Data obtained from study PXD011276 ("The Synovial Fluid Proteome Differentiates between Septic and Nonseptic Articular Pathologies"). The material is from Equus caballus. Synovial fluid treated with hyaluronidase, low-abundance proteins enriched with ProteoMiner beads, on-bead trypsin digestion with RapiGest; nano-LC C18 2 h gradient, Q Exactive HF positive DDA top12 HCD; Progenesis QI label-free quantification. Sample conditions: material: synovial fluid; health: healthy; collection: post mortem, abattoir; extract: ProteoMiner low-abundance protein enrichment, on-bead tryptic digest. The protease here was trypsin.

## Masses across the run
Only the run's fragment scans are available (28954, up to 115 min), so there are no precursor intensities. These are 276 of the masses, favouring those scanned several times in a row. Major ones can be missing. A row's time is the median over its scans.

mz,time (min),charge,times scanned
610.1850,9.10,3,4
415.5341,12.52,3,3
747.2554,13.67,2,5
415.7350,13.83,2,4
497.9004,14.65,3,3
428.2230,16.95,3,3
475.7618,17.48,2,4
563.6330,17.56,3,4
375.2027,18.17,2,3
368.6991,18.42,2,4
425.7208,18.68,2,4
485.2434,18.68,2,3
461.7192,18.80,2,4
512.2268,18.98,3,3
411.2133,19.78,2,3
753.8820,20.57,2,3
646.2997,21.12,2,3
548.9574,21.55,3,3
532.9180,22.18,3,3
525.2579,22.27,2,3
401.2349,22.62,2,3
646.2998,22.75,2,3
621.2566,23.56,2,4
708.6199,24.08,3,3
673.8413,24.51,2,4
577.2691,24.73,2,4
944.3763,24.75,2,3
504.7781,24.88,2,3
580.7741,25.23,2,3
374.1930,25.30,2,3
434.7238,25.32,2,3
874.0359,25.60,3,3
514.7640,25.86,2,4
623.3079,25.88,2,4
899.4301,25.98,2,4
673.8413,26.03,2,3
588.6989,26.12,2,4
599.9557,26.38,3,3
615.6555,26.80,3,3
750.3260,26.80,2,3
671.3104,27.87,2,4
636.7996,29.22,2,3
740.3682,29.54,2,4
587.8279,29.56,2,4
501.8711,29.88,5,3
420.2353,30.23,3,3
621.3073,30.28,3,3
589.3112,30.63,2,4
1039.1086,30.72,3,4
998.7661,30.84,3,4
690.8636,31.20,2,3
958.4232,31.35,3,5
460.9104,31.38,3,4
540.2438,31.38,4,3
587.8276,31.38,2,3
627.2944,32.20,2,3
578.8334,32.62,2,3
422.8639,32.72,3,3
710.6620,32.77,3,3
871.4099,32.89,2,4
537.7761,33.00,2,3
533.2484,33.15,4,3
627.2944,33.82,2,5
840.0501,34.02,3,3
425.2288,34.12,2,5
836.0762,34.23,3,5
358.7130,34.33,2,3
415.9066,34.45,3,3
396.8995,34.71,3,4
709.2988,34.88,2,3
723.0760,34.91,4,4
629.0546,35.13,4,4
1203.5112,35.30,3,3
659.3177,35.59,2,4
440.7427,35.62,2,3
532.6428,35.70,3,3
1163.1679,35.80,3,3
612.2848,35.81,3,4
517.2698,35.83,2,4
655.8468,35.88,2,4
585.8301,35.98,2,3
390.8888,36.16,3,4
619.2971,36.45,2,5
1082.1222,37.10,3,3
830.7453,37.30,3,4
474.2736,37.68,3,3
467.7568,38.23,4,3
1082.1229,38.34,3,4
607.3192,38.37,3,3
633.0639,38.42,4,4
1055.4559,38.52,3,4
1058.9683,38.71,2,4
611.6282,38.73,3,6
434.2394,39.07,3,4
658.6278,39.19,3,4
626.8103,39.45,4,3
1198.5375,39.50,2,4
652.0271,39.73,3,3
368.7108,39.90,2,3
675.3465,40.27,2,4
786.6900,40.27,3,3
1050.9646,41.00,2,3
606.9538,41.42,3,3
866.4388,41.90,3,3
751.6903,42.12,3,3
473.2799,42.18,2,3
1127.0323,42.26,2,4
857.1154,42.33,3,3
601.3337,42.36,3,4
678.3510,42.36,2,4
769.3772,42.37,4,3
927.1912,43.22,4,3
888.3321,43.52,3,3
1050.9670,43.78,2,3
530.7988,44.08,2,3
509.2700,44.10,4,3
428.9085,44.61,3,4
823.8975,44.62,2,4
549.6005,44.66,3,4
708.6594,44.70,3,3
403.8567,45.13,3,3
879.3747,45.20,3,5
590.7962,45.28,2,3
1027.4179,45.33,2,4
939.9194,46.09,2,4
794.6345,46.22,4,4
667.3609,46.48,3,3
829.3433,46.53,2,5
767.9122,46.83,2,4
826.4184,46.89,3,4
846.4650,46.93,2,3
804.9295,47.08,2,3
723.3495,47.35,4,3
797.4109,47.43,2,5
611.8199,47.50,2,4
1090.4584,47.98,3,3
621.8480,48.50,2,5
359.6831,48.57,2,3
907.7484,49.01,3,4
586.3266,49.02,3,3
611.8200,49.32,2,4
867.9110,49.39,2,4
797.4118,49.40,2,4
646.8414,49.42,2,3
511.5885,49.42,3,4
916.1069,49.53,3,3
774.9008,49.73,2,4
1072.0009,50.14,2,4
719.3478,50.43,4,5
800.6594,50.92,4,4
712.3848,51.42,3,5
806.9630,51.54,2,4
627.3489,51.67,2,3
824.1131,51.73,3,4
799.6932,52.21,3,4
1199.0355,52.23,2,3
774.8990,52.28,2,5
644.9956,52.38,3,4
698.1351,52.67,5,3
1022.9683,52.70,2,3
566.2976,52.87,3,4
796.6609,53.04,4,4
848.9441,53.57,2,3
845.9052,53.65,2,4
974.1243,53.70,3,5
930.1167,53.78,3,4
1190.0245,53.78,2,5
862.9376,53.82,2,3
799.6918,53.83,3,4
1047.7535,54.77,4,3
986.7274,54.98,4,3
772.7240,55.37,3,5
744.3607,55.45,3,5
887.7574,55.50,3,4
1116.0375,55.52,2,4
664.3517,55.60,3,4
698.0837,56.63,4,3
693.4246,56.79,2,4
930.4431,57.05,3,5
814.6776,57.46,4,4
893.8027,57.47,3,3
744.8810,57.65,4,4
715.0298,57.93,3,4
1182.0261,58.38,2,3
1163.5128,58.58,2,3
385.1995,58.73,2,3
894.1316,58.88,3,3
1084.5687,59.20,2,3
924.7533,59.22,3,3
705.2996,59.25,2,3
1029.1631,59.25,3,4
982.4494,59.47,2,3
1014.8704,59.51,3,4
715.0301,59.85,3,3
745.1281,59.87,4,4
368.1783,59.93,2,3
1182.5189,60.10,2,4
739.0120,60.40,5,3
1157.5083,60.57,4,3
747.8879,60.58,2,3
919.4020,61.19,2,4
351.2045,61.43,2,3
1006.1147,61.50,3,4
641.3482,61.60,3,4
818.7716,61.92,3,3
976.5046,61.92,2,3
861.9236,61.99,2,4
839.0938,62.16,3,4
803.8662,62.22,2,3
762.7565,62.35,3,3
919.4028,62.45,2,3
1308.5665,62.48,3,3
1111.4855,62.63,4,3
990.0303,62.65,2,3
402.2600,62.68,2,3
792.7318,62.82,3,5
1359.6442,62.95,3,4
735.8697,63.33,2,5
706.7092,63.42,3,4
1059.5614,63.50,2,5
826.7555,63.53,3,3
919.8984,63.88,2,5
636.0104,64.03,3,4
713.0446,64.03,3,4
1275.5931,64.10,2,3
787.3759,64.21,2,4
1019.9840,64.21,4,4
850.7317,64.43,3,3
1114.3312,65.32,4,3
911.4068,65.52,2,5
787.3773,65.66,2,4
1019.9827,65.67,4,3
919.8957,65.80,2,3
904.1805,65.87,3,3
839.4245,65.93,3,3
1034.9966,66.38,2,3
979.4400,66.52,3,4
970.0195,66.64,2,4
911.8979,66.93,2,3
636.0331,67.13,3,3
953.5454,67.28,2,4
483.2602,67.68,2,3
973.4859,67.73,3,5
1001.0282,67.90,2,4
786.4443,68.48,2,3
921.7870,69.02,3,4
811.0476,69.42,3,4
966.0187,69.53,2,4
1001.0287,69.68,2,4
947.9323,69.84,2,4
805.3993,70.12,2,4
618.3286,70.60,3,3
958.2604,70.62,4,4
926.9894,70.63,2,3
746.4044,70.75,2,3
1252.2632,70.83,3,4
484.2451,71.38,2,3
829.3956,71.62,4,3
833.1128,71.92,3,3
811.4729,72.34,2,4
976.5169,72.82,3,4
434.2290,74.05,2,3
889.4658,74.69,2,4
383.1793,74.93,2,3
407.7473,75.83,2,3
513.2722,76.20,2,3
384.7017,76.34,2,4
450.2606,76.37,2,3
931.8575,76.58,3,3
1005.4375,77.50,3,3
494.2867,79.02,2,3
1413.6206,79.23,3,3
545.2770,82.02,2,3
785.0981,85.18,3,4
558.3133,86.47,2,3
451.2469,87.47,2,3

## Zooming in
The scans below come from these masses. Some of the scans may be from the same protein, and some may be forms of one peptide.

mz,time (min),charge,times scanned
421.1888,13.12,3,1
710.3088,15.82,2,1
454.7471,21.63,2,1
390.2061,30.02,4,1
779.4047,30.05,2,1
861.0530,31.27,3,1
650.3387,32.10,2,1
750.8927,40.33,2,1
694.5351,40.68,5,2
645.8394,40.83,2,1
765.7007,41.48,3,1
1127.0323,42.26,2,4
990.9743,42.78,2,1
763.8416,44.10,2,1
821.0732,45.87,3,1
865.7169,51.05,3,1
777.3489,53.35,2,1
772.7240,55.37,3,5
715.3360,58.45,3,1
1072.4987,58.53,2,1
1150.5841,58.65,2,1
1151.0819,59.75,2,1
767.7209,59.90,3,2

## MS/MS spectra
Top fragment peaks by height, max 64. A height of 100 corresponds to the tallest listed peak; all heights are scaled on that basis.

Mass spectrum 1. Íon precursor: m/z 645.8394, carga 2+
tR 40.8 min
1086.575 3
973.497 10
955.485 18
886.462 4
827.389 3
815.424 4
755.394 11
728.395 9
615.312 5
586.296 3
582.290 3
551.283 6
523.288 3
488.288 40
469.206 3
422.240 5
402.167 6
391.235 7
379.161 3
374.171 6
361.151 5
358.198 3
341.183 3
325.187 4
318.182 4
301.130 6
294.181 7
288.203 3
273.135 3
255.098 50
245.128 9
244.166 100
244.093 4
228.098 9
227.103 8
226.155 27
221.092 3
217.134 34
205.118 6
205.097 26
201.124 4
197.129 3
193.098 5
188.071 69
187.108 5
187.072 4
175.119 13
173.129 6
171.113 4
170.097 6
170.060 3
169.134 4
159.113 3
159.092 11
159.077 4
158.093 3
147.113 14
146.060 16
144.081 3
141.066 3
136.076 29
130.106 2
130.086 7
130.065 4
Ranking:
  KPGSSGTLSASIW, probability 95%
  PKGSSGTLSASIW, probability 5%
These differ by one swap of neighbours.
Source protein: Fibrinogen alpha chain (FGA, A0A3Q2HTG2)
Identified fragments (first sequence): imm(W) at 159.092, y1 at 205.097, b2 at 226.155, y2 at 318.182, b7 at 615.312, b8 at 728.395, b9 at 815.424, b10 at 886.462, b11-H2O at 955.485, b11 at 973.497, b12 at 1086.575

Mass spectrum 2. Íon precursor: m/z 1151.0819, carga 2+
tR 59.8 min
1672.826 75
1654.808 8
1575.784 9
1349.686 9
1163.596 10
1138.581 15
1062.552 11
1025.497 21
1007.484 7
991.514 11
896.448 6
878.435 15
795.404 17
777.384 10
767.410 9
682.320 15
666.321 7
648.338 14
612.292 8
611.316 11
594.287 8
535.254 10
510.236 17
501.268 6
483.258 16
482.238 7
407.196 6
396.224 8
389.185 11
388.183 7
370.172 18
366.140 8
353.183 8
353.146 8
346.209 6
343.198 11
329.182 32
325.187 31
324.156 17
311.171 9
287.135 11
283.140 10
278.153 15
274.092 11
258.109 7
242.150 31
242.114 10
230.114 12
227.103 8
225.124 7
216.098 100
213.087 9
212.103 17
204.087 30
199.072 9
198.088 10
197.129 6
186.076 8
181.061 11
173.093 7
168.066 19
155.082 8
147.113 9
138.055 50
Ranking:
  SQLQTAPPEWTALTEIQQ[+0.9840]MK, probability 95%
Source protein: Fibrinogen alpha chain (FGA, A0A3Q2HTG2)
Identified fragments: y1 at 147.113, TA-H2O internal at 155.082, TA internal at 173.093, b2-H2O at 198.088, b2-NH3 at 199.072, QT-H2O internal at 212.103, b2 at 216.098, PE internal at 227.103, QT internal at 230.114, QL internal at 242.150, QQ[+0.9840] internal at 258.109, y2 at 278.153, b3-H2O at 311.171, PPE internal at 324.156, LQT-H2O internal at 325.187, b3 at 329.182, LQT internal at 343.198, y3-H2O at 389.185, y3 at 407.196, PPEW internal at 510.236, y4 at 535.254, b6-H2O at 611.316, y5 at 648.338, PPEWTA internal at 682.320, y6 at 777.384, y7 at 878.435, y8 at 991.514, y9 at 1062.552, y10 at 1163.596, y11 at 1349.686, y13 at 1575.784, y14-H2O at 1654.808, y14 at 1672.826

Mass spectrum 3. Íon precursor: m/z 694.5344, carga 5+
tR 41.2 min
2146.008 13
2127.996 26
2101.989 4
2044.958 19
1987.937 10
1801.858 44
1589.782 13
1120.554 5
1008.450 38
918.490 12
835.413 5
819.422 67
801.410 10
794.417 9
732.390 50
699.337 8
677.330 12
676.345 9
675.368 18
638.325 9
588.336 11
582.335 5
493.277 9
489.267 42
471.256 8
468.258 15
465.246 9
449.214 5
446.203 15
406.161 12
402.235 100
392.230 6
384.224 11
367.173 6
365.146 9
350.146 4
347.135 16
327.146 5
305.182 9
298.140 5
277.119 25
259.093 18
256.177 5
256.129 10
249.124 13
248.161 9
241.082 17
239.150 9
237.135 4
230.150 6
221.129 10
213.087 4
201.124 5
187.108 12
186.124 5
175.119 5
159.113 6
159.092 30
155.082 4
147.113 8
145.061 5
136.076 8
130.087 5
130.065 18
Ranking:
  VRPDSSGHGN[+0.9840]TRPINPDWGTFEEVSGSVSPGTK, probability 80%
  VRPDSSGHGNTRPIN[+0.9840]PDWGTFEEVSGSVSPGTK, probability 15%
These differ only in where the modification sits.
Source protein: Fibrinogen alpha chain (FGA, A0A3Q2HTG2)
Identified fragments (first sequence): y1-NH3 at 130.087, SG internal at 145.061, y1 at 147.113, PG internal at 155.082, imm(W) at 159.092, VS-CO internal at 159.113, VS internal at 187.108, PD internal at 213.087, TF-CO internal at 221.129, y2-H2O at 230.150, b2-NH3 at 239.150, EE-H2O internal at 241.082, y2 at 248.161, TF internal at 249.124, PGT internal at 256.129, b2 at 256.177, EE internal at 259.093, FE internal at 277.119, y3 at 305.182, y4-H2O at 384.224, y4 at 402.235, FEE internal at 406.161, b4 at 468.258, y5-H2O at 471.256, y5 at 489.267, y6 at 588.336, y7 at 675.368, b7 at 699.337, y8 at 732.390, y9-H2O at 801.410, y9 at 819.422, b16-NH3²⁺ at 835.413, y10 at 918.490, b10 at 1008.450, b15 at 1589.782, b17 at 1801.858, b18 at 1987.937, b19 at 2044.958, b20-H2O at 2127.996, b20 at 2146.008

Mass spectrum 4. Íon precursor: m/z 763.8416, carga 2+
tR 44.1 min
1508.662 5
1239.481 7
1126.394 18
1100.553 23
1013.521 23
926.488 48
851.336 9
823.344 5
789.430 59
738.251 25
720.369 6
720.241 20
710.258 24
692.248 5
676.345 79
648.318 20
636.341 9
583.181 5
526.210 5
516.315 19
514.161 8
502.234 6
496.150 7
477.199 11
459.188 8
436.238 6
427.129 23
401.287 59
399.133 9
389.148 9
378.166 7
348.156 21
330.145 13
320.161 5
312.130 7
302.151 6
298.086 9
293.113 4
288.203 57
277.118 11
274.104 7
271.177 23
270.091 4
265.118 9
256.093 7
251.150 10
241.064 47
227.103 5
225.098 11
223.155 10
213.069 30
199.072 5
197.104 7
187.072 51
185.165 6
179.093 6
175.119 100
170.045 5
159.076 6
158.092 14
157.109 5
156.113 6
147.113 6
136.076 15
Ranking:
  C[+39.9949]PGESSHIC[+57.0215]DLIR, probability 75%
  other, probability 25%
Source protein: Palmitoyl-protein thioesterase 1 (PPT1, A0A3Q2HPS3), if the peptide is right
Identified fragments: y1-H2O at 157.109, y1-NH3 at 158.092, GE-CO internal at 159.076, y1 at 175.119, GE internal at 187.072, SH-CO internal at 197.104, a2 at 213.069, HI-CO internal at 223.155, SH internal at 225.098, b2 at 241.064, HI internal at 251.150, GES-H2O internal at 256.093, a3 at 270.091, y2-NH3 at 271.177, GES internal at 274.104, y2 at 288.203, b3 at 298.086, SSH internal at 312.130, IC[+57.0215]D internal at 389.148, a4 at 399.133, y3 at 401.287, b4 at 427.129, b5-H2O at 496.150, IC[+57.0215]DL internal at 502.234, b5 at 514.161, y4 at 516.315, HIC[+57.0215]D internal at 526.210, b6-H2O at 583.181, y5 at 676.345, a7 at 710.258, b7-H2O at 720.241, b7 at 738.251, y6 at 789.430, a8 at 823.344, b8 at 851.336, y7 at 926.488, y8 at 1013.521, y9 at 1100.553, b10 at 1126.394, b11 at 1239.481

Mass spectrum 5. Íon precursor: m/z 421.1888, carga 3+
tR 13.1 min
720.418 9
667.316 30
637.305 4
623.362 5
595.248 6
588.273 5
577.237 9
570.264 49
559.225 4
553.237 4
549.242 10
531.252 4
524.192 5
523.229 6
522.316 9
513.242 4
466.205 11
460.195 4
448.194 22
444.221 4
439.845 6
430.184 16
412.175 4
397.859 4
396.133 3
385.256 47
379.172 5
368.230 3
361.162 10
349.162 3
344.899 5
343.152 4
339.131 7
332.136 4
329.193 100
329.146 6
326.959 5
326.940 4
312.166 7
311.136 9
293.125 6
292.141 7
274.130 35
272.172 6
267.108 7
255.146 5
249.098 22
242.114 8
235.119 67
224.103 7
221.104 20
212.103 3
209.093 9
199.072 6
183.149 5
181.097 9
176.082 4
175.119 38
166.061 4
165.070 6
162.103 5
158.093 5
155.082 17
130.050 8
Ranking: unknown

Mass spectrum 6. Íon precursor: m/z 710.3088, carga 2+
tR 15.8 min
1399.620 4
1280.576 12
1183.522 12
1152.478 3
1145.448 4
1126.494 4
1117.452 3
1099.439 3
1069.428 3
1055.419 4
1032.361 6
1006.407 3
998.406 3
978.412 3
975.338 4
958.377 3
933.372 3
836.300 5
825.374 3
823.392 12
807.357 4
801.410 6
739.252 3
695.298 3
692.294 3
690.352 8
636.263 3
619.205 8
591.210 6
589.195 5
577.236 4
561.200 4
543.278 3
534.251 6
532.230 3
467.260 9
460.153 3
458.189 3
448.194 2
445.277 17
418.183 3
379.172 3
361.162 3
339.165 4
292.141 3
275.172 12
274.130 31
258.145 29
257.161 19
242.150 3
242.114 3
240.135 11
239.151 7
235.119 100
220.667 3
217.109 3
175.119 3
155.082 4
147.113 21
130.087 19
Ranking:
  HPGSSEPGSDGLQK with an aluminium ion in place of three protons (+23.958 Da); the site is not settled, probability 90%
Source protein: Fibrinogen alpha chain (FGA, A0A3Q2HTG2)
Identified fragments: y1-NH3 at 130.087, y1 at 147.113, PG internal at 155.082, b2-H2O at 217.109, b2 at 235.119, PGS internal at 242.114, LQ internal at 242.150, y2-H2O at 257.161, y2-NH3 at 258.145, b3-H2O at 274.130, y2 at 275.172, b3 at 292.141, b4-H2O at 361.162, b4 at 379.172, y4 at 445.277, b5-H2O at 448.194, y5-NH3 at 543.278, a6 at 591.210, b6 at 619.205, y8 at 801.410, b10 at 975.338, b11 at 1032.361, a12 at 1117.452, b12 at 1145.448

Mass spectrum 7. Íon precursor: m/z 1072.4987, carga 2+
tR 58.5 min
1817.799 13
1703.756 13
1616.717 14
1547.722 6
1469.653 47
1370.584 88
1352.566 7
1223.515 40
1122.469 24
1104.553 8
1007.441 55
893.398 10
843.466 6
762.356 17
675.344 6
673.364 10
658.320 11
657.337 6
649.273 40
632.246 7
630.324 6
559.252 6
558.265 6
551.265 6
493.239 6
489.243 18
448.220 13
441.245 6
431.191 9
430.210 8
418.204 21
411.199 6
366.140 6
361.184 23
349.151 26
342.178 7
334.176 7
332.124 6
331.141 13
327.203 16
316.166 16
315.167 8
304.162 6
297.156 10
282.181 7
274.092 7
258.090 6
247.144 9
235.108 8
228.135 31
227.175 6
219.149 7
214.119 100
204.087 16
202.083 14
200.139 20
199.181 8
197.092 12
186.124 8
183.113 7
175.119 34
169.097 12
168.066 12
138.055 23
Ranking:
  VNINSFVFTDNMIC[+57.0215]AGGER, probability 99%
Source protein: Complement C1s subcomponent (C1S, A0A9L0SXE9)
Identified fragments: y1 at 175.119, a2 at 186.124, b2-NH3 at 197.092, NI-CO internal at 200.139, NS internal at 202.083, b2 at 214.119, FV-CO internal at 219.149, NI internal at 228.135, SF internal at 235.108, FV internal at 247.144, INS-H2O internal at 297.156, y2 at 304.162, INS internal at 315.167, SFV-H2O internal at 316.166, b3 at 327.203, NSF-H2O internal at 331.141, SFV internal at 334.176, NIN internal at 342.178, NSF internal at 349.151, y3 at 361.184, y4 at 418.204, b4 at 441.245, NSFV internal at 448.220, y5 at 489.243, y6-NH3 at 632.246, y6 at 649.273, b6-H2O at 657.337, b6-NH3 at 658.320, b6 at 675.344, y7 at 762.356, y8 at 893.398, y9 at 1007.441, y10 at 1122.469, y11 at 1223.515, y12-H2O at 1352.566, y12 at 1370.584, y13 at 1469.653, y14 at 1616.717, y15 at 1703.756, y16 at 1817.799

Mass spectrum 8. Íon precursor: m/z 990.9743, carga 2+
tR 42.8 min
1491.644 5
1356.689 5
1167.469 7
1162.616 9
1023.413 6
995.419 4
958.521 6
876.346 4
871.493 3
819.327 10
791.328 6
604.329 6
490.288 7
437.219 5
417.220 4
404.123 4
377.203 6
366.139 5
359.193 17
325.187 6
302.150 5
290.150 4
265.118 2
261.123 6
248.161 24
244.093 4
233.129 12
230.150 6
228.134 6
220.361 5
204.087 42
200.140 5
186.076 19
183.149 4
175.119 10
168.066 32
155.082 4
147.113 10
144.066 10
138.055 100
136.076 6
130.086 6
Ranking:
  FGPYC[+57.0215]GHGFSGPLNIETK, probability 90%
Source protein: Complement C1s subcomponent (C1S, A0A9L0SXE9)
Identified fragments: y1-NH3 at 130.086, imm(Y) at 136.076, y1 at 147.113, y2-H2O at 230.150, y2 at 248.161, b3 at 302.150, PLN internal at 325.187, y3-H2O at 359.193, y3 at 377.203, y4 at 490.288, y5 at 604.329, a7 at 791.328, b7 at 819.327, y8 at 871.493, b8 at 876.346, y9 at 958.521, a9 at 995.419, b9 at 1023.413, y11 at 1162.616, b11 at 1167.469, y13 at 1356.689, b14 at 1491.644

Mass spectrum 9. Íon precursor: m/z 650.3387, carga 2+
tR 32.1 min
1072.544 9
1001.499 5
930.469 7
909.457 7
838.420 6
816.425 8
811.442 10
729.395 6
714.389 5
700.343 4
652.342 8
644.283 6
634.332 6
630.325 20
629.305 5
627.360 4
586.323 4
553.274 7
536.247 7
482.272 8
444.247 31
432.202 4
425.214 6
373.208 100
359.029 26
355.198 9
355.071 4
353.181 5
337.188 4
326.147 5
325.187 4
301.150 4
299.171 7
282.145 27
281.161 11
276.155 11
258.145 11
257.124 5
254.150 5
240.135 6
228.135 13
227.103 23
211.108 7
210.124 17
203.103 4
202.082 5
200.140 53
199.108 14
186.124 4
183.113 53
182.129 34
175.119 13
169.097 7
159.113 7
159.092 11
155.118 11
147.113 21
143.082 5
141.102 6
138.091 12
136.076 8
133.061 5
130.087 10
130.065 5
Ranking:
  QVAANSVWAPEK, probability 99%
Source protein: Complement C1s subcomponent (C1S, A0A9L0SXE9)
Identified fragments: y1-NH3 at 130.087, AP-CO internal at 141.102, AA internal at 143.082, y1 at 147.113, imm(W) at 159.092, AP internal at 169.097, PE-CO internal at 199.108, a2 at 200.140, NS internal at 202.082, b2-H2O at 210.124, b2-NH3 at 211.108, PE internal at 227.103, b2 at 228.135, AAN internal at 257.124, y2-H2O at 258.145, y2 at 276.155, b3-H2O at 281.161, b3-NH3 at 282.145, b3 at 299.171, NSV internal at 301.150, b4-NH3 at 353.181, y3-H2O at 355.198, y3 at 373.208, y4 at 444.247, b6-H2O at 553.274, y5 at 630.325, b7-H2O at 652.342, y6 at 729.395, y7 at 816.425, b8-H2O at 838.420, b9-H2O at 909.457, y8 at 930.469, y9 at 1001.499, y10 at 1072.544

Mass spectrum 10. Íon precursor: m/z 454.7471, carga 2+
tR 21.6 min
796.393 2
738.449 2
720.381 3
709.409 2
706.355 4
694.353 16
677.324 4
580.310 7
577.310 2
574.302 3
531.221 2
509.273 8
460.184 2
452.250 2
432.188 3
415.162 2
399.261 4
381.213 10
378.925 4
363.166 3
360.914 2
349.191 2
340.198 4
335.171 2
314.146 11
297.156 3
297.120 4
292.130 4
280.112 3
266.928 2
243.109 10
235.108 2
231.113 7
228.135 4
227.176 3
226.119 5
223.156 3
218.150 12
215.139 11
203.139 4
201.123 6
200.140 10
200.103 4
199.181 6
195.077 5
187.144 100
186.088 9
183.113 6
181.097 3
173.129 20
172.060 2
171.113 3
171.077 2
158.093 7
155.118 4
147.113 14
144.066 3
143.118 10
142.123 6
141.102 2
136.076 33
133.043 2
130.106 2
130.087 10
Ranking:
  TLNAGAYAK, probability 99%
Source protein: Palmitoyl-protein thioesterase 1 (PPT1, A0A3Q2HPS3)
Identified fragments: y1-NH3 at 130.087, imm(Y) at 136.076, y1 at 147.113, NA-CO internal at 158.093, NA internal at 186.088, a2 at 187.144, AGA internal at 200.103, y2-H2O at 200.140, y2-NH3 at 201.123, b2 at 215.139, y2 at 218.150, LN internal at 228.135, AY internal at 235.108, NAG internal at 243.109, GAY internal at 292.130, NAGA internal at 314.146, AGAY internal at 363.166, y3 at 381.213, y4 at 452.250, y5 at 509.273, y6 at 580.310, y7-NH3 at 677.324, y7 at 694.353

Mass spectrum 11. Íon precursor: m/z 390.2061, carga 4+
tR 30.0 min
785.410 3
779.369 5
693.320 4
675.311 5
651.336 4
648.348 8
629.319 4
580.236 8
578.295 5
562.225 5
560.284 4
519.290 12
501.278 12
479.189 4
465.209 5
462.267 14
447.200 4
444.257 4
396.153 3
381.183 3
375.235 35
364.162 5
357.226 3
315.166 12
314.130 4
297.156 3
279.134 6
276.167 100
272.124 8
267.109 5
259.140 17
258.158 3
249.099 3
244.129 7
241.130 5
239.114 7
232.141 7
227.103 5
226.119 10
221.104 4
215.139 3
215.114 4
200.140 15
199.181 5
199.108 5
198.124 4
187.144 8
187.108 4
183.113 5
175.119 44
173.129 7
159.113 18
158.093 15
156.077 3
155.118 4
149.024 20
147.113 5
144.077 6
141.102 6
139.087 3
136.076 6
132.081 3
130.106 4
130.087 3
Ranking:
  AKDPEHTLFGSVTR, probability 99%
Source protein: Complement C1s subcomponent (C1S, A0A9L0SXE9)
Identified fragments: y1-NH3 at 158.093, SV-CO internal at 159.113, y1 at 175.119, b2-NH3 at 183.113, SV internal at 187.108, TL-CO internal at 187.144, PE-CO internal at 199.108, b2 at 200.140, TL internal at 215.139, HT-H2O internal at 221.104, PE internal at 227.103, HT internal at 239.114, KD internal at 244.129, EH-H2O internal at 249.099, y2-H2O at 258.158, y2-NH3 at 259.140, EH internal at 267.109, y2 at 276.167, b3-H2O at 297.156, b3 at 315.166, y3-H2O at 357.226, PEH internal at 364.162, y3 at 375.235, b7-H2O²⁺ at 381.183, y4-H2O at 444.257, y4 at 462.267, PEHT internal at 465.209, DPEH internal at 479.189, y5-H2O at 501.278, y5 at 519.290, PEHTL internal at 578.295, y6-H2O at 648.348, b7 at 779.369

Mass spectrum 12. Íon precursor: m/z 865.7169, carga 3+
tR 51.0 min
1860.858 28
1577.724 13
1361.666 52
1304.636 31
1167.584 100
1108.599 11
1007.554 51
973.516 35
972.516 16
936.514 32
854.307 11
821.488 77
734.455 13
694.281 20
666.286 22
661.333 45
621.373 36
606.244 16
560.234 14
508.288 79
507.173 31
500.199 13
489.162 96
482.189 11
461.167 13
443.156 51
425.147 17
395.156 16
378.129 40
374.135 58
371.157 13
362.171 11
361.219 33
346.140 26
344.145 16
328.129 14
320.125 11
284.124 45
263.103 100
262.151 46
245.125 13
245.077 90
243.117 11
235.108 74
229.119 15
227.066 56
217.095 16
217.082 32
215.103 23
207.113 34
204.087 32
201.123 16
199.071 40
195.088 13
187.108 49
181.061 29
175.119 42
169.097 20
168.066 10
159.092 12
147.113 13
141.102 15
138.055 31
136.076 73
Ranking:
  EDFDVEPADSEGHC[+57.0215]ADSLIFVSR, probability 99%
Source protein: Complement C1s subcomponent (C1S, A0A9L0SXE9)
Identified fragments: PA-CO internal at 141.102, PA internal at 169.097, y1 at 175.119, VS internal at 187.108, GH internal at 195.088, SL internal at 201.123, DV internal at 215.103, a2 at 217.082, b2-H2O at 227.066, VE internal at 229.119, DF-CO internal at 235.108, b2 at 245.077, y2-NH3 at 245.125, y2 at 262.151, DF internal at 263.103, PAD internal at 284.124, DVE internal at 344.145, y3 at 361.219, FDV internal at 362.171, PADS internal at 371.157, b3-H2O at 374.135, DFD internal at 378.129, b4-H2O at 489.162, PADSE internal at 500.199, b4 at 507.173, y4 at 508.288, b5 at 606.244, y5 at 621.373, y6 at 734.455, y7 at 821.488, y8 at 936.514, y9 at 1007.554, y10 at 1167.584, y11 at 1304.636, y12 at 1361.666, y17 at 1860.858

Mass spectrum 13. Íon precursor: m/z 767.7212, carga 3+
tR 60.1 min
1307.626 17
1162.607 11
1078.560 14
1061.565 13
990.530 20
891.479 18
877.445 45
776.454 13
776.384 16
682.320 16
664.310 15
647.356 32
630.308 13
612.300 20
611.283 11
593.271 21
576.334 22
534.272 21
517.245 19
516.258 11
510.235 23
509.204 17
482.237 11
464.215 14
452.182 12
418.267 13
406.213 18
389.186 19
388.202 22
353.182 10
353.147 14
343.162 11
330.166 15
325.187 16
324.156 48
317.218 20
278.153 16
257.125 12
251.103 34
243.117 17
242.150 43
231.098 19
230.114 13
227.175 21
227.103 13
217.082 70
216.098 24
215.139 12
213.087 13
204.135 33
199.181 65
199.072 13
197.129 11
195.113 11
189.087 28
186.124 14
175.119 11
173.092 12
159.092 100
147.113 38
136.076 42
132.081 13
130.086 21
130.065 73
Ranking:
  SQ[+0.9840]LQTAPPEWTALTEIQQMK, probability 90%
Source protein: Fibrinogen alpha chain (FGA, A0A3Q2HTG2)
Identified fragments: y1-NH3 at 130.086, y1 at 147.113, imm(W) at 159.092, a2 at 189.087, b2-H2O at 199.072, b2 at 217.082, y2 at 278.153, PPE internal at 324.156, b3 at 330.166, y3-H2O at 388.202, y3-NH3 at 389.186, y3 at 406.213, PPEW internal at 510.235, y4-H2O at 516.258, y4-NH3 at 517.245, y4 at 534.272, PPEWT internal at 611.283, b6-H2O at 612.300, b6 at 630.308, y5 at 647.356, PPEWTA internal at 682.320, y7 at 877.445, y8 at 990.530, y9 at 1061.565, y10 at 1162.607

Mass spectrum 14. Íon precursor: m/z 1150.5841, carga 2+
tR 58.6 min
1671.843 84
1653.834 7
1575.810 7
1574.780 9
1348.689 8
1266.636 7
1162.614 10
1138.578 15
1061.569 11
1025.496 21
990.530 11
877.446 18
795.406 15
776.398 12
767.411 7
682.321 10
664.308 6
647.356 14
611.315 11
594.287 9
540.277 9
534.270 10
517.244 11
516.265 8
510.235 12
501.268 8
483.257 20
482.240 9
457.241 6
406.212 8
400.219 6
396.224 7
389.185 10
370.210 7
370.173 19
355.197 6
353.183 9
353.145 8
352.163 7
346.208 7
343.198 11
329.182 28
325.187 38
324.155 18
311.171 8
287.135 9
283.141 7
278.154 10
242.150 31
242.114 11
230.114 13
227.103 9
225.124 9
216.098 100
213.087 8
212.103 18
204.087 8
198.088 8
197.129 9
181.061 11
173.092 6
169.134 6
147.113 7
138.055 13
Relative to scan 13, the neutral mass is about 0.99 Da lighter. The peaks in common include scan 13's y2, y3, y4, y5, y7, y8, y9 and y10. Shifted by that mass: that scan's b2 to 216.098, b3 to 329.182.
Ranking:
  SQLQTAPPEWTALTEIQQMK, probability 99%
Source protein: Fibrinogen alpha chain (FGA, A0A3Q2HTG2)
Identified fragments: y1 at 147.113, TA internal at 173.092, b2-H2O at 198.088, QT-H2O internal at 212.103, b2 at 216.098, PE internal at 227.103, QT internal at 230.114, QL internal at 242.150, y2 at 278.154, b3-H2O at 311.171, PPE internal at 324.155, LQT-H2O internal at 325.187, b3 at 329.182, LQT internal at 343.198, QLQ internal at 370.210, y3-NH3 at 389.185, y3 at 406.212, b4 at 457.241, PPEW internal at 510.235, y4-NH3 at 517.244, y4 at 534.270, b5-H2O at 540.277, b6-H2O at 611.315, y5 at 647.356, PPEWTA internal at 682.321, y6 at 776.398, y7 at 877.446, y8 at 990.530, y9 at 1061.569, y10 at 1162.614, y11 at 1348.689, y13 at 1574.780, y14 at 1671.843

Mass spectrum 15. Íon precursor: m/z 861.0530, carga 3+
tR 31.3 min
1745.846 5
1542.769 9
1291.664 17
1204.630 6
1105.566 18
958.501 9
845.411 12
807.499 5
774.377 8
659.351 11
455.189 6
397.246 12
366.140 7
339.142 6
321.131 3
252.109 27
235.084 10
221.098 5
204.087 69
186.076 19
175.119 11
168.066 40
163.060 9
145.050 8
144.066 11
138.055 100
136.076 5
Ranking:
  NHSVFLADINQER carrying about 1038 Da of N-glycan of unsettled composition, probability 90%
Source protein: Palmitoyl-protein thioesterase 1 (PPT1, A0A3Q2HPS3)
Identified fragments: HexNAc fragment at 138.055, HexNAc fragment at 144.066, HexNAc-2H2O at 168.066, y1 at 175.119, HexNAc-H2O at 186.076, HexNAc at 204.087, b2-NH3 at 235.084, b2 at 252.109, b3-H2O at 321.131, b3 at 339.142, HexHexNAc at 366.140, y5 at 659.351, y6 at 774.377, y7 at 845.411, y8 at 958.501, y9 at 1105.566, y10 at 1204.630, y11 at 1291.664, Y0 at 1542.769, Y1 at 1745.846

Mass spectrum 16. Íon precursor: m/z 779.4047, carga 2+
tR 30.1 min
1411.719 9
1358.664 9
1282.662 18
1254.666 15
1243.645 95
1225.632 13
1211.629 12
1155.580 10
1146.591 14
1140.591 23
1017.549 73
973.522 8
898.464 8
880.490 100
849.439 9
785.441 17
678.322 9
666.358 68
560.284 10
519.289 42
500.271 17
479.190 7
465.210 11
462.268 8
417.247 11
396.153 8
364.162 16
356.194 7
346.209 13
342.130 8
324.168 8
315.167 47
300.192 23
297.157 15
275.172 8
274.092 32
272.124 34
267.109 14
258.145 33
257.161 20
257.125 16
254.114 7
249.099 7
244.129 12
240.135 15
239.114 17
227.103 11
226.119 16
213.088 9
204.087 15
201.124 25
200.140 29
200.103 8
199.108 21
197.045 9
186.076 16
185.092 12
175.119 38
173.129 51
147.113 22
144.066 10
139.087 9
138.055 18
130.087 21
Same neutral mass as scan 11, in a different charge state and at about the same time. Shared peaks include scan 11's b2, b3, y1, y4 and y5.
Ranking:
  AKDPEHTLFGSVTR, probability 99%
Source protein: Complement C1s subcomponent (C1S, A0A9L0SXE9)
Identified fragments: VT-CO internal at 173.129, y1 at 175.119, DP-CO internal at 185.092, PE-CO internal at 199.108, b2 at 200.140, VT internal at 201.124, DP internal at 213.088, PE internal at 227.103, HT internal at 239.114, KD internal at 244.129, EH-H2O internal at 249.099, EH internal at 267.109, b3-H2O at 297.157, b3 at 315.167, DPE internal at 342.130, PEH internal at 364.162, y4 at 462.268, PEHT internal at 465.210, DPEH internal at 479.190, y9-H2O²⁺ at 500.271, y5 at 519.289, y6 at 666.358, b6 at 678.322, y8 at 880.490, y9 at 1017.549, y10 at 1146.591, y11-H2O at 1225.632, y11 at 1243.645, y12 at 1358.664

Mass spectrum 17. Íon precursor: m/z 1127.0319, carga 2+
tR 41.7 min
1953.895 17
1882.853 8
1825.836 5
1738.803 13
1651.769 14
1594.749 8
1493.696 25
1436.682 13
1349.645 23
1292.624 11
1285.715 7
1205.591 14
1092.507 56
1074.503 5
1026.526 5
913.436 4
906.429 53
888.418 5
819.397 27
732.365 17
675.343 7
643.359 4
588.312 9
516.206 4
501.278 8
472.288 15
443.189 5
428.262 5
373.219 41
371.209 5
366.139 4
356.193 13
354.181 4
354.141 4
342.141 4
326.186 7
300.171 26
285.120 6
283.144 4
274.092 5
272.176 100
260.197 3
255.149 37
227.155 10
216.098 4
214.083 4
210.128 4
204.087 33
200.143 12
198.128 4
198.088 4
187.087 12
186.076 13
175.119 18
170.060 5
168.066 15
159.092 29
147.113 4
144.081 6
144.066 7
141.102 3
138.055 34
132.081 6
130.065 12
Ranking:
  WIAGSSGTGSGSIWSSGSSQPTR, probability 99%
Source protein: Fibrinogen alpha chain (FGA, A0A3Q2HTG2)
Identified fragments: imm(W) at 159.092, y1 at 175.119, SQ-H2O internal at 198.088, SQ internal at 216.098, a2 at 272.176, b2 at 300.171, y3-NH3 at 356.193, b3 at 371.209, y3 at 373.219, y4 at 501.278, y5 at 588.312, y6 at 675.343, y7 at 732.365, y8 at 819.397, y9-H2O at 888.418, y9 at 906.429, y10-H2O at 1074.503, y10 at 1092.507, y11 at 1205.591, y12 at 1292.624, y13 at 1349.645, y14 at 1436.682, y15 at 1493.696, y16 at 1594.749, y17 at 1651.769, y18 at 1738.803, y19 at 1825.836, y20 at 1882.853, y21 at 1953.895

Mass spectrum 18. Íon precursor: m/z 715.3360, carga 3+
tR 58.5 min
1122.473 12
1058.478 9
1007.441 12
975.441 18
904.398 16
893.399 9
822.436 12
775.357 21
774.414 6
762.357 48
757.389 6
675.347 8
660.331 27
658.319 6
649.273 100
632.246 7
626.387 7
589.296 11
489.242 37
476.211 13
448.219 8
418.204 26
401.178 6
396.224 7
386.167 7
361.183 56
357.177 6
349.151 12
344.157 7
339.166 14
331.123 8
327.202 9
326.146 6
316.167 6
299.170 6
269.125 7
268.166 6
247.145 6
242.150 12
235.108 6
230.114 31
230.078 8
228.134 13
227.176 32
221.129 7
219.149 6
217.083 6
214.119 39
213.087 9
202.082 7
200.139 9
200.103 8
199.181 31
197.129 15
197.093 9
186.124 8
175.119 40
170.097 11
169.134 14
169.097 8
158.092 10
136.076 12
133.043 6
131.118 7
Same neutral mass as scan 7, in a different charge state and at about the same time. Shared peaks include scan 7's y3, y4, y5, y6, y7, y8, y9 and y10.
Ranking:
  VNINSFVFTDNMIC[+57.0215]AGGER, probability 98%
Source protein: Complement C1s subcomponent (C1S, A0A9L0SXE9)
Identified fragments: imm(C(cam)) at 133.043, y1-NH3 at 158.092, y1 at 175.119, a2 at 186.124, b2-NH3 at 197.093, NI-CO internal at 200.139, NS internal at 202.082, b2 at 214.119, TD internal at 217.083, FV-CO internal at 219.149, NI internal at 228.134, DN internal at 230.078, SF internal at 235.108, FV internal at 247.145, b3 at 327.202, TDN internal at 331.123, y3-NH3 at 344.157, NSF internal at 349.151, y3 at 361.183, y4-NH3 at 401.178, y4 at 418.204, NSFV internal at 448.219, y5 at 489.242, y6-NH3 at 632.246, y6 at 649.273, b6-NH3 at 658.319, b6 at 675.347, b7-NH3 at 757.389, y7 at 762.357, b7 at 774.414, y8 at 893.399, y9 at 1007.441, y10 at 1122.473
Likely interfering peptide: ILLQGTPVAQM[+15.9949]AEDAIDGER (3+, m/z 715.03): b2 at 227.176, y4 at 476.211, y5 at 589.296, b6 at 626.387, y6 at 660.331, y7 at 775.357, y8 at 904.398, y9 at 975.441

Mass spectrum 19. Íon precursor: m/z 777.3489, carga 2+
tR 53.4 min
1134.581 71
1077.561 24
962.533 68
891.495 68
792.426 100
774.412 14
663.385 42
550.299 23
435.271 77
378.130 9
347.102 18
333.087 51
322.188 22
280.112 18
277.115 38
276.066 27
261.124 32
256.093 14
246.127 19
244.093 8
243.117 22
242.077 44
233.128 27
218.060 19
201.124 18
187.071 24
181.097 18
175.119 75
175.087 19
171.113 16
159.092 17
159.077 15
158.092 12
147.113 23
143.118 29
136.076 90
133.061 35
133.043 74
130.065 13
Ranking:
  GSDC[+57.0215]GDAVELDLFR, probability 99%
Source protein: Fibrinogen alpha chain (FGA, A0A3Q2HTG2)
Identified fragments: imm(C(cam)) at 133.043, AV-CO internal at 143.118, y1-NH3 at 158.092, DA-CO internal at 159.077, AV internal at 171.113, y1 at 175.119, DA internal at 187.071, C[+57.0215]G internal at 218.060, b3-H2O at 242.077, GDA internal at 244.093, DC[+57.0215] internal at 276.066, y2 at 322.188, DC[+57.0215]G internal at 333.087, y3 at 435.271, y4 at 550.299, y5 at 663.385, y6-H2O at 774.412, y6 at 792.426, y7 at 891.495, y8 at 962.533, y9 at 1077.561, y10 at 1134.581

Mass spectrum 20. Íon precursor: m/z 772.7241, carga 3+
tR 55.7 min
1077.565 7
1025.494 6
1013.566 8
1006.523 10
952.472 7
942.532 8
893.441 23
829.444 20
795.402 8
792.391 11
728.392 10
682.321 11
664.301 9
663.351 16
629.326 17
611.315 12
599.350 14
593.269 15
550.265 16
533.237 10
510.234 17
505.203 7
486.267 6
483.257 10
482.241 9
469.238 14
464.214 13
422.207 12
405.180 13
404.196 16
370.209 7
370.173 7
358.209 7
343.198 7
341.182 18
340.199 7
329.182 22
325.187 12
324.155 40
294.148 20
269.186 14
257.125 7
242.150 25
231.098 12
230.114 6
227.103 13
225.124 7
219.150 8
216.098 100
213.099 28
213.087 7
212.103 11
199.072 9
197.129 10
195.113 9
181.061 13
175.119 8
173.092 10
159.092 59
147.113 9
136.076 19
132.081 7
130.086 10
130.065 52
Compared with scan 14, this peptide measures about 16.00 Da heavier. Shared peaks include scan 14's b2, b3 and y1. Moved by the same mass: scan 14's y2 to 294.148, y3 to 422.207, y4 to 550.265, y5 to 663.351, y6 to 792.391.
Ranking:
  SQLQTAPPEWTALTEIQQM[+15.9949]K, probability 99%
Source protein: Fibrinogen alpha chain (FGA, A0A3Q2HTG2)
Identified fragments: y1-NH3 at 130.086, y1 at 147.113, imm(W) at 159.092, TA internal at 173.092, PP internal at 195.113, b2-NH3 at 199.072, QT-H2O internal at 212.103, TE-H2O internal at 213.087, b2 at 216.098, PE internal at 227.103, QT internal at 230.114, TE internal at 231.098, QL internal at 242.150, QQ internal at 257.125, y2 at 294.148, PPE internal at 324.155, LQT-H2O internal at 325.187, b3 at 329.182, LQT internal at 343.198, y3-CH4SO at 358.209, QLQ internal at 370.209, y3-H2O at 404.196, y3-NH3 at 405.180, y3 at 422.207, y4-CH4SO at 486.267, PPEW internal at 510.234, y4-NH3 at 533.237, y4 at 550.265, y5-CH4SO at 599.350, b6-H2O at 611.315, b6 at 629.326, y5 at 663.351, PPEWTA internal at 682.321, y6-CH4SO at 728.392, y6 at 792.391, y7-CH4SO at 829.444, y7 at 893.441, y8-CH4SO at 942.532, b9 at 952.472, y8 at 1006.523, y9-CH4SO at 1013.566, y9 at 1077.565

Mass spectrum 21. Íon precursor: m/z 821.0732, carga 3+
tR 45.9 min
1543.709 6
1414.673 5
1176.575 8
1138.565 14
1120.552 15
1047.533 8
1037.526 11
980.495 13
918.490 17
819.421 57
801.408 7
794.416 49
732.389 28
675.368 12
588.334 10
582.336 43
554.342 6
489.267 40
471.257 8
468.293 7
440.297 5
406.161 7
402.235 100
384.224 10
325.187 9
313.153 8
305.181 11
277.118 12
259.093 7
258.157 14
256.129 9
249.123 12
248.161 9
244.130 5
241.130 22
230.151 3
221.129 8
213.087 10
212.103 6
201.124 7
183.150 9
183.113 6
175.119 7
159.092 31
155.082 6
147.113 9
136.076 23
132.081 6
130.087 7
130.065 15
Ranking:
  TRPINPDWGTFEEVSGSVSPGTK, probability 99%
Source protein: Fibrinogen alpha chain (FGA, A0A3Q2HTG2)
Identified fragments: y1-NH3 at 130.087, y1 at 147.113, PG internal at 155.082, imm(W) at 159.092, NP internal at 212.103, PD internal at 213.087, TF-CO internal at 221.129, y2-H2O at 230.151, b2-NH3 at 241.130, VSG internal at 244.130, y2 at 248.161, TF internal at 249.123, PGT internal at 256.129, b2 at 258.157, EE internal at 259.093, FE internal at 277.118, y3 at 305.181, PIN internal at 325.187, y4-H2O at 384.224, y4 at 402.235, FEE internal at 406.161, a4 at 440.297, b4 at 468.293, y5-H2O at 471.257, y5 at 489.267, a5 at 554.342, b5 at 582.336, y6 at 588.334, y7 at 675.368, y8 at 732.389, b7 at 794.416, y9-H2O at 801.408, y9 at 819.421, y10 at 918.490, b8 at 980.495, b9 at 1037.526, y11 at 1047.533, b10-H2O at 1120.552, b10 at 1138.565, y12 at 1176.575, b12 at 1414.673, b13 at 1543.709

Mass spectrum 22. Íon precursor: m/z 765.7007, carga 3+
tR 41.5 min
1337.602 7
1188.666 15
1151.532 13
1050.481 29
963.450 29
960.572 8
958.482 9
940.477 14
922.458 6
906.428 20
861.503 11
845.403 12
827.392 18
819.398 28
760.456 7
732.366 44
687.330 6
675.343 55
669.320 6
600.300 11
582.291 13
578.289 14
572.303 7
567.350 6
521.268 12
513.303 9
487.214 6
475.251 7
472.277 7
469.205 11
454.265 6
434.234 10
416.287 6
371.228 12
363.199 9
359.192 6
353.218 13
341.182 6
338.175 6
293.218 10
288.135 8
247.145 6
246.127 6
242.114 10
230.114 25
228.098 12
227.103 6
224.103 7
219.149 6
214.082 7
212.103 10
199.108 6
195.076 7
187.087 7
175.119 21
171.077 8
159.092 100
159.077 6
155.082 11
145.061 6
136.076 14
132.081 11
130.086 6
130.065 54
Ranking:
  PGSSGTLSASIWTSGSSGPGSASTR, probability 99%
Source protein: Fibrinogen alpha chain (FGA, A0A3Q2HTG2)
Identified fragments: GS internal at 145.061, b2 at 155.082, GT internal at 159.077, imm(W) at 159.092, y1 at 175.119, GPG internal at 212.103, b3-H2O at 224.103, b3 at 242.114, WT internal at 288.135, y7²⁺ at 338.175, SGTL internal at 359.192, y3 at 363.199, y4 at 434.234, b6-H2O at 469.205, b6 at 487.214, y5 at 521.268, a7 at 572.303, y6 at 578.289, b7-H2O at 582.291, b7 at 600.300, y7 at 675.343, b8 at 687.330, y8 at 732.366, y9 at 819.398, b10-H2O at 827.392, b10 at 845.403, y10 at 906.428, b11-H2O at 940.477, b11 at 958.482, y11 at 963.450, y12 at 1050.481, y13 at 1151.532, y14 at 1337.602

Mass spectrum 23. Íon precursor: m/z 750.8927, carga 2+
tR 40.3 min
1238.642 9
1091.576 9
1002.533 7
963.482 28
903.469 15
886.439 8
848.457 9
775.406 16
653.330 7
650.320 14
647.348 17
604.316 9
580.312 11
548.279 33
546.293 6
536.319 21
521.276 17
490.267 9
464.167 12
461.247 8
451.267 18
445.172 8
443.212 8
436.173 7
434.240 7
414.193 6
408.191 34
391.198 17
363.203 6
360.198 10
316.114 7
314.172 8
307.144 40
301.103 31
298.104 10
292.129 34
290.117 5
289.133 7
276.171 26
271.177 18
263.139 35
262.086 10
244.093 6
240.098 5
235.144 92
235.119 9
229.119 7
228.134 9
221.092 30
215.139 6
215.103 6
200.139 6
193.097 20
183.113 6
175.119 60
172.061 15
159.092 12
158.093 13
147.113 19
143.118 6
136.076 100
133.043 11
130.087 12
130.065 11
Ranking:
  YVFKDVVEITC[+57.0215]K, probability 99%
Source protein: Complement C1s subcomponent (C1S, A0A9L0SXE9)
Identified fragments: y1-NH3 at 130.087, imm(C(cam)) at 133.043, imm(Y) at 136.076, y1 at 147.113, DV internal at 215.103, IT internal at 215.139, VE internal at 229.119, a2 at 235.144, TC[+57.0215] internal at 262.086, b2 at 263.139, FK internal at 276.171, y2-H2O at 289.133, y2-NH3 at 290.117, y2 at 307.144, DVV internal at 314.172, FKD internal at 391.198, y3 at 408.191, DVVE internal at 443.212, VFKD internal at 490.267, y4 at 521.276, y9²⁺ at 546.293, y5 at 650.320, b5 at 653.330, y7 at 848.457, y8 at 963.482, y9 at 1091.576, y10 at 1238.642

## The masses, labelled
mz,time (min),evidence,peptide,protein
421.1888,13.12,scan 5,not assigned,-
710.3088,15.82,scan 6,"HPGSSEPGSDGLQK and an aluminium ion in place of three protons (+23.958 Da), position not fixed by the fragments",FGA
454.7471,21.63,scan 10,TLNAGAYAK,PPT1
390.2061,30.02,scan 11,AKDPEHTLFGSVTR,C1S
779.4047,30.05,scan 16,AKDPEHTLFGSVTR,C1S
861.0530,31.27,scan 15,NHSVFLADINQER plus an N-glycan near 1038 Da; its composition is open,PPT1
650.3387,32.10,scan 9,QVAANSVWAPEK,C1S
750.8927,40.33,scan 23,YVFKDVVEITC[+57.0215]K,C1S
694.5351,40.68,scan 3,VRPDSSGHGN[+0.9840]TRPINPDWGTFEEVSGSVSPGTK (site uncertain),FGA
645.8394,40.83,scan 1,KPGSSGTLSASIW,FGA
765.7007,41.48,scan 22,PGSSGTLSASIWTSGSSGPGSASTR,FGA
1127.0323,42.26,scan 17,WIAGSSGTGSGSIWSSGSSQPTR,FGA
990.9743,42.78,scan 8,FGPYC[+57.0215]GHGFSGPLNIETK,C1S
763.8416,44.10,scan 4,C[+39.9949]PGESSHIC[+57.0215]DLIR (uncertain),"PPT1, if the peptide is right"
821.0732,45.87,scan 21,TRPINPDWGTFEEVSGSVSPGTK,FGA
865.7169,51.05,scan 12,EDFDVEPADSEGHC[+57.0215]ADSLIFVSR,C1S
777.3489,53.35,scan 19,GSDC[+57.0215]GDAVELDLFR,FGA
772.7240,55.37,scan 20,SQLQTAPPEWTALTEIQQM[+15.9949]K,FGA
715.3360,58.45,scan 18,VNINSFVFTDNMIC[+57.0215]AGGER,C1S
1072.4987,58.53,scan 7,VNINSFVFTDNMIC[+57.0215]AGGER,C1S
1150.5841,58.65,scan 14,SQLQTAPPEWTALTEIQQMK,FGA
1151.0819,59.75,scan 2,SQLQTAPPEWTALTEIQQ[+0.9840]MK,FGA
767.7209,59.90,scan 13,SQ[+0.9840]LQTAPPEWTALTEIQQMK,FGA

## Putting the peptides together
- Scans 1, 2, 3, 6, 13, 14, 17, 19, 20, 21 and 22: 8 peptides of Fibrinogen alpha chain (FGA, A0A3Q2HTG2). These scans cover residues 236-255, 347-359, 387-411, 451-464, 476-531 and 594-607 of its 733 residues.
- Scans 7, 8, 9, 11, 12, 16, 18 and 23: 6 peptides of Complement C1s subcomponent (C1S, A0A9L0SXE9). These scans cover residues 242-264, 268-285, 318-329, 332-343, 391-404 and 626-644 of its 710 residues.
- Scans 10 and 15: 2 peptides of Palmitoyl-protein thioesterase 1 (PPT1, A0A3Q2HPS3). These scans cover residues 166-174 and 197-209 of its 306 residues. Scan 4 may belong here too.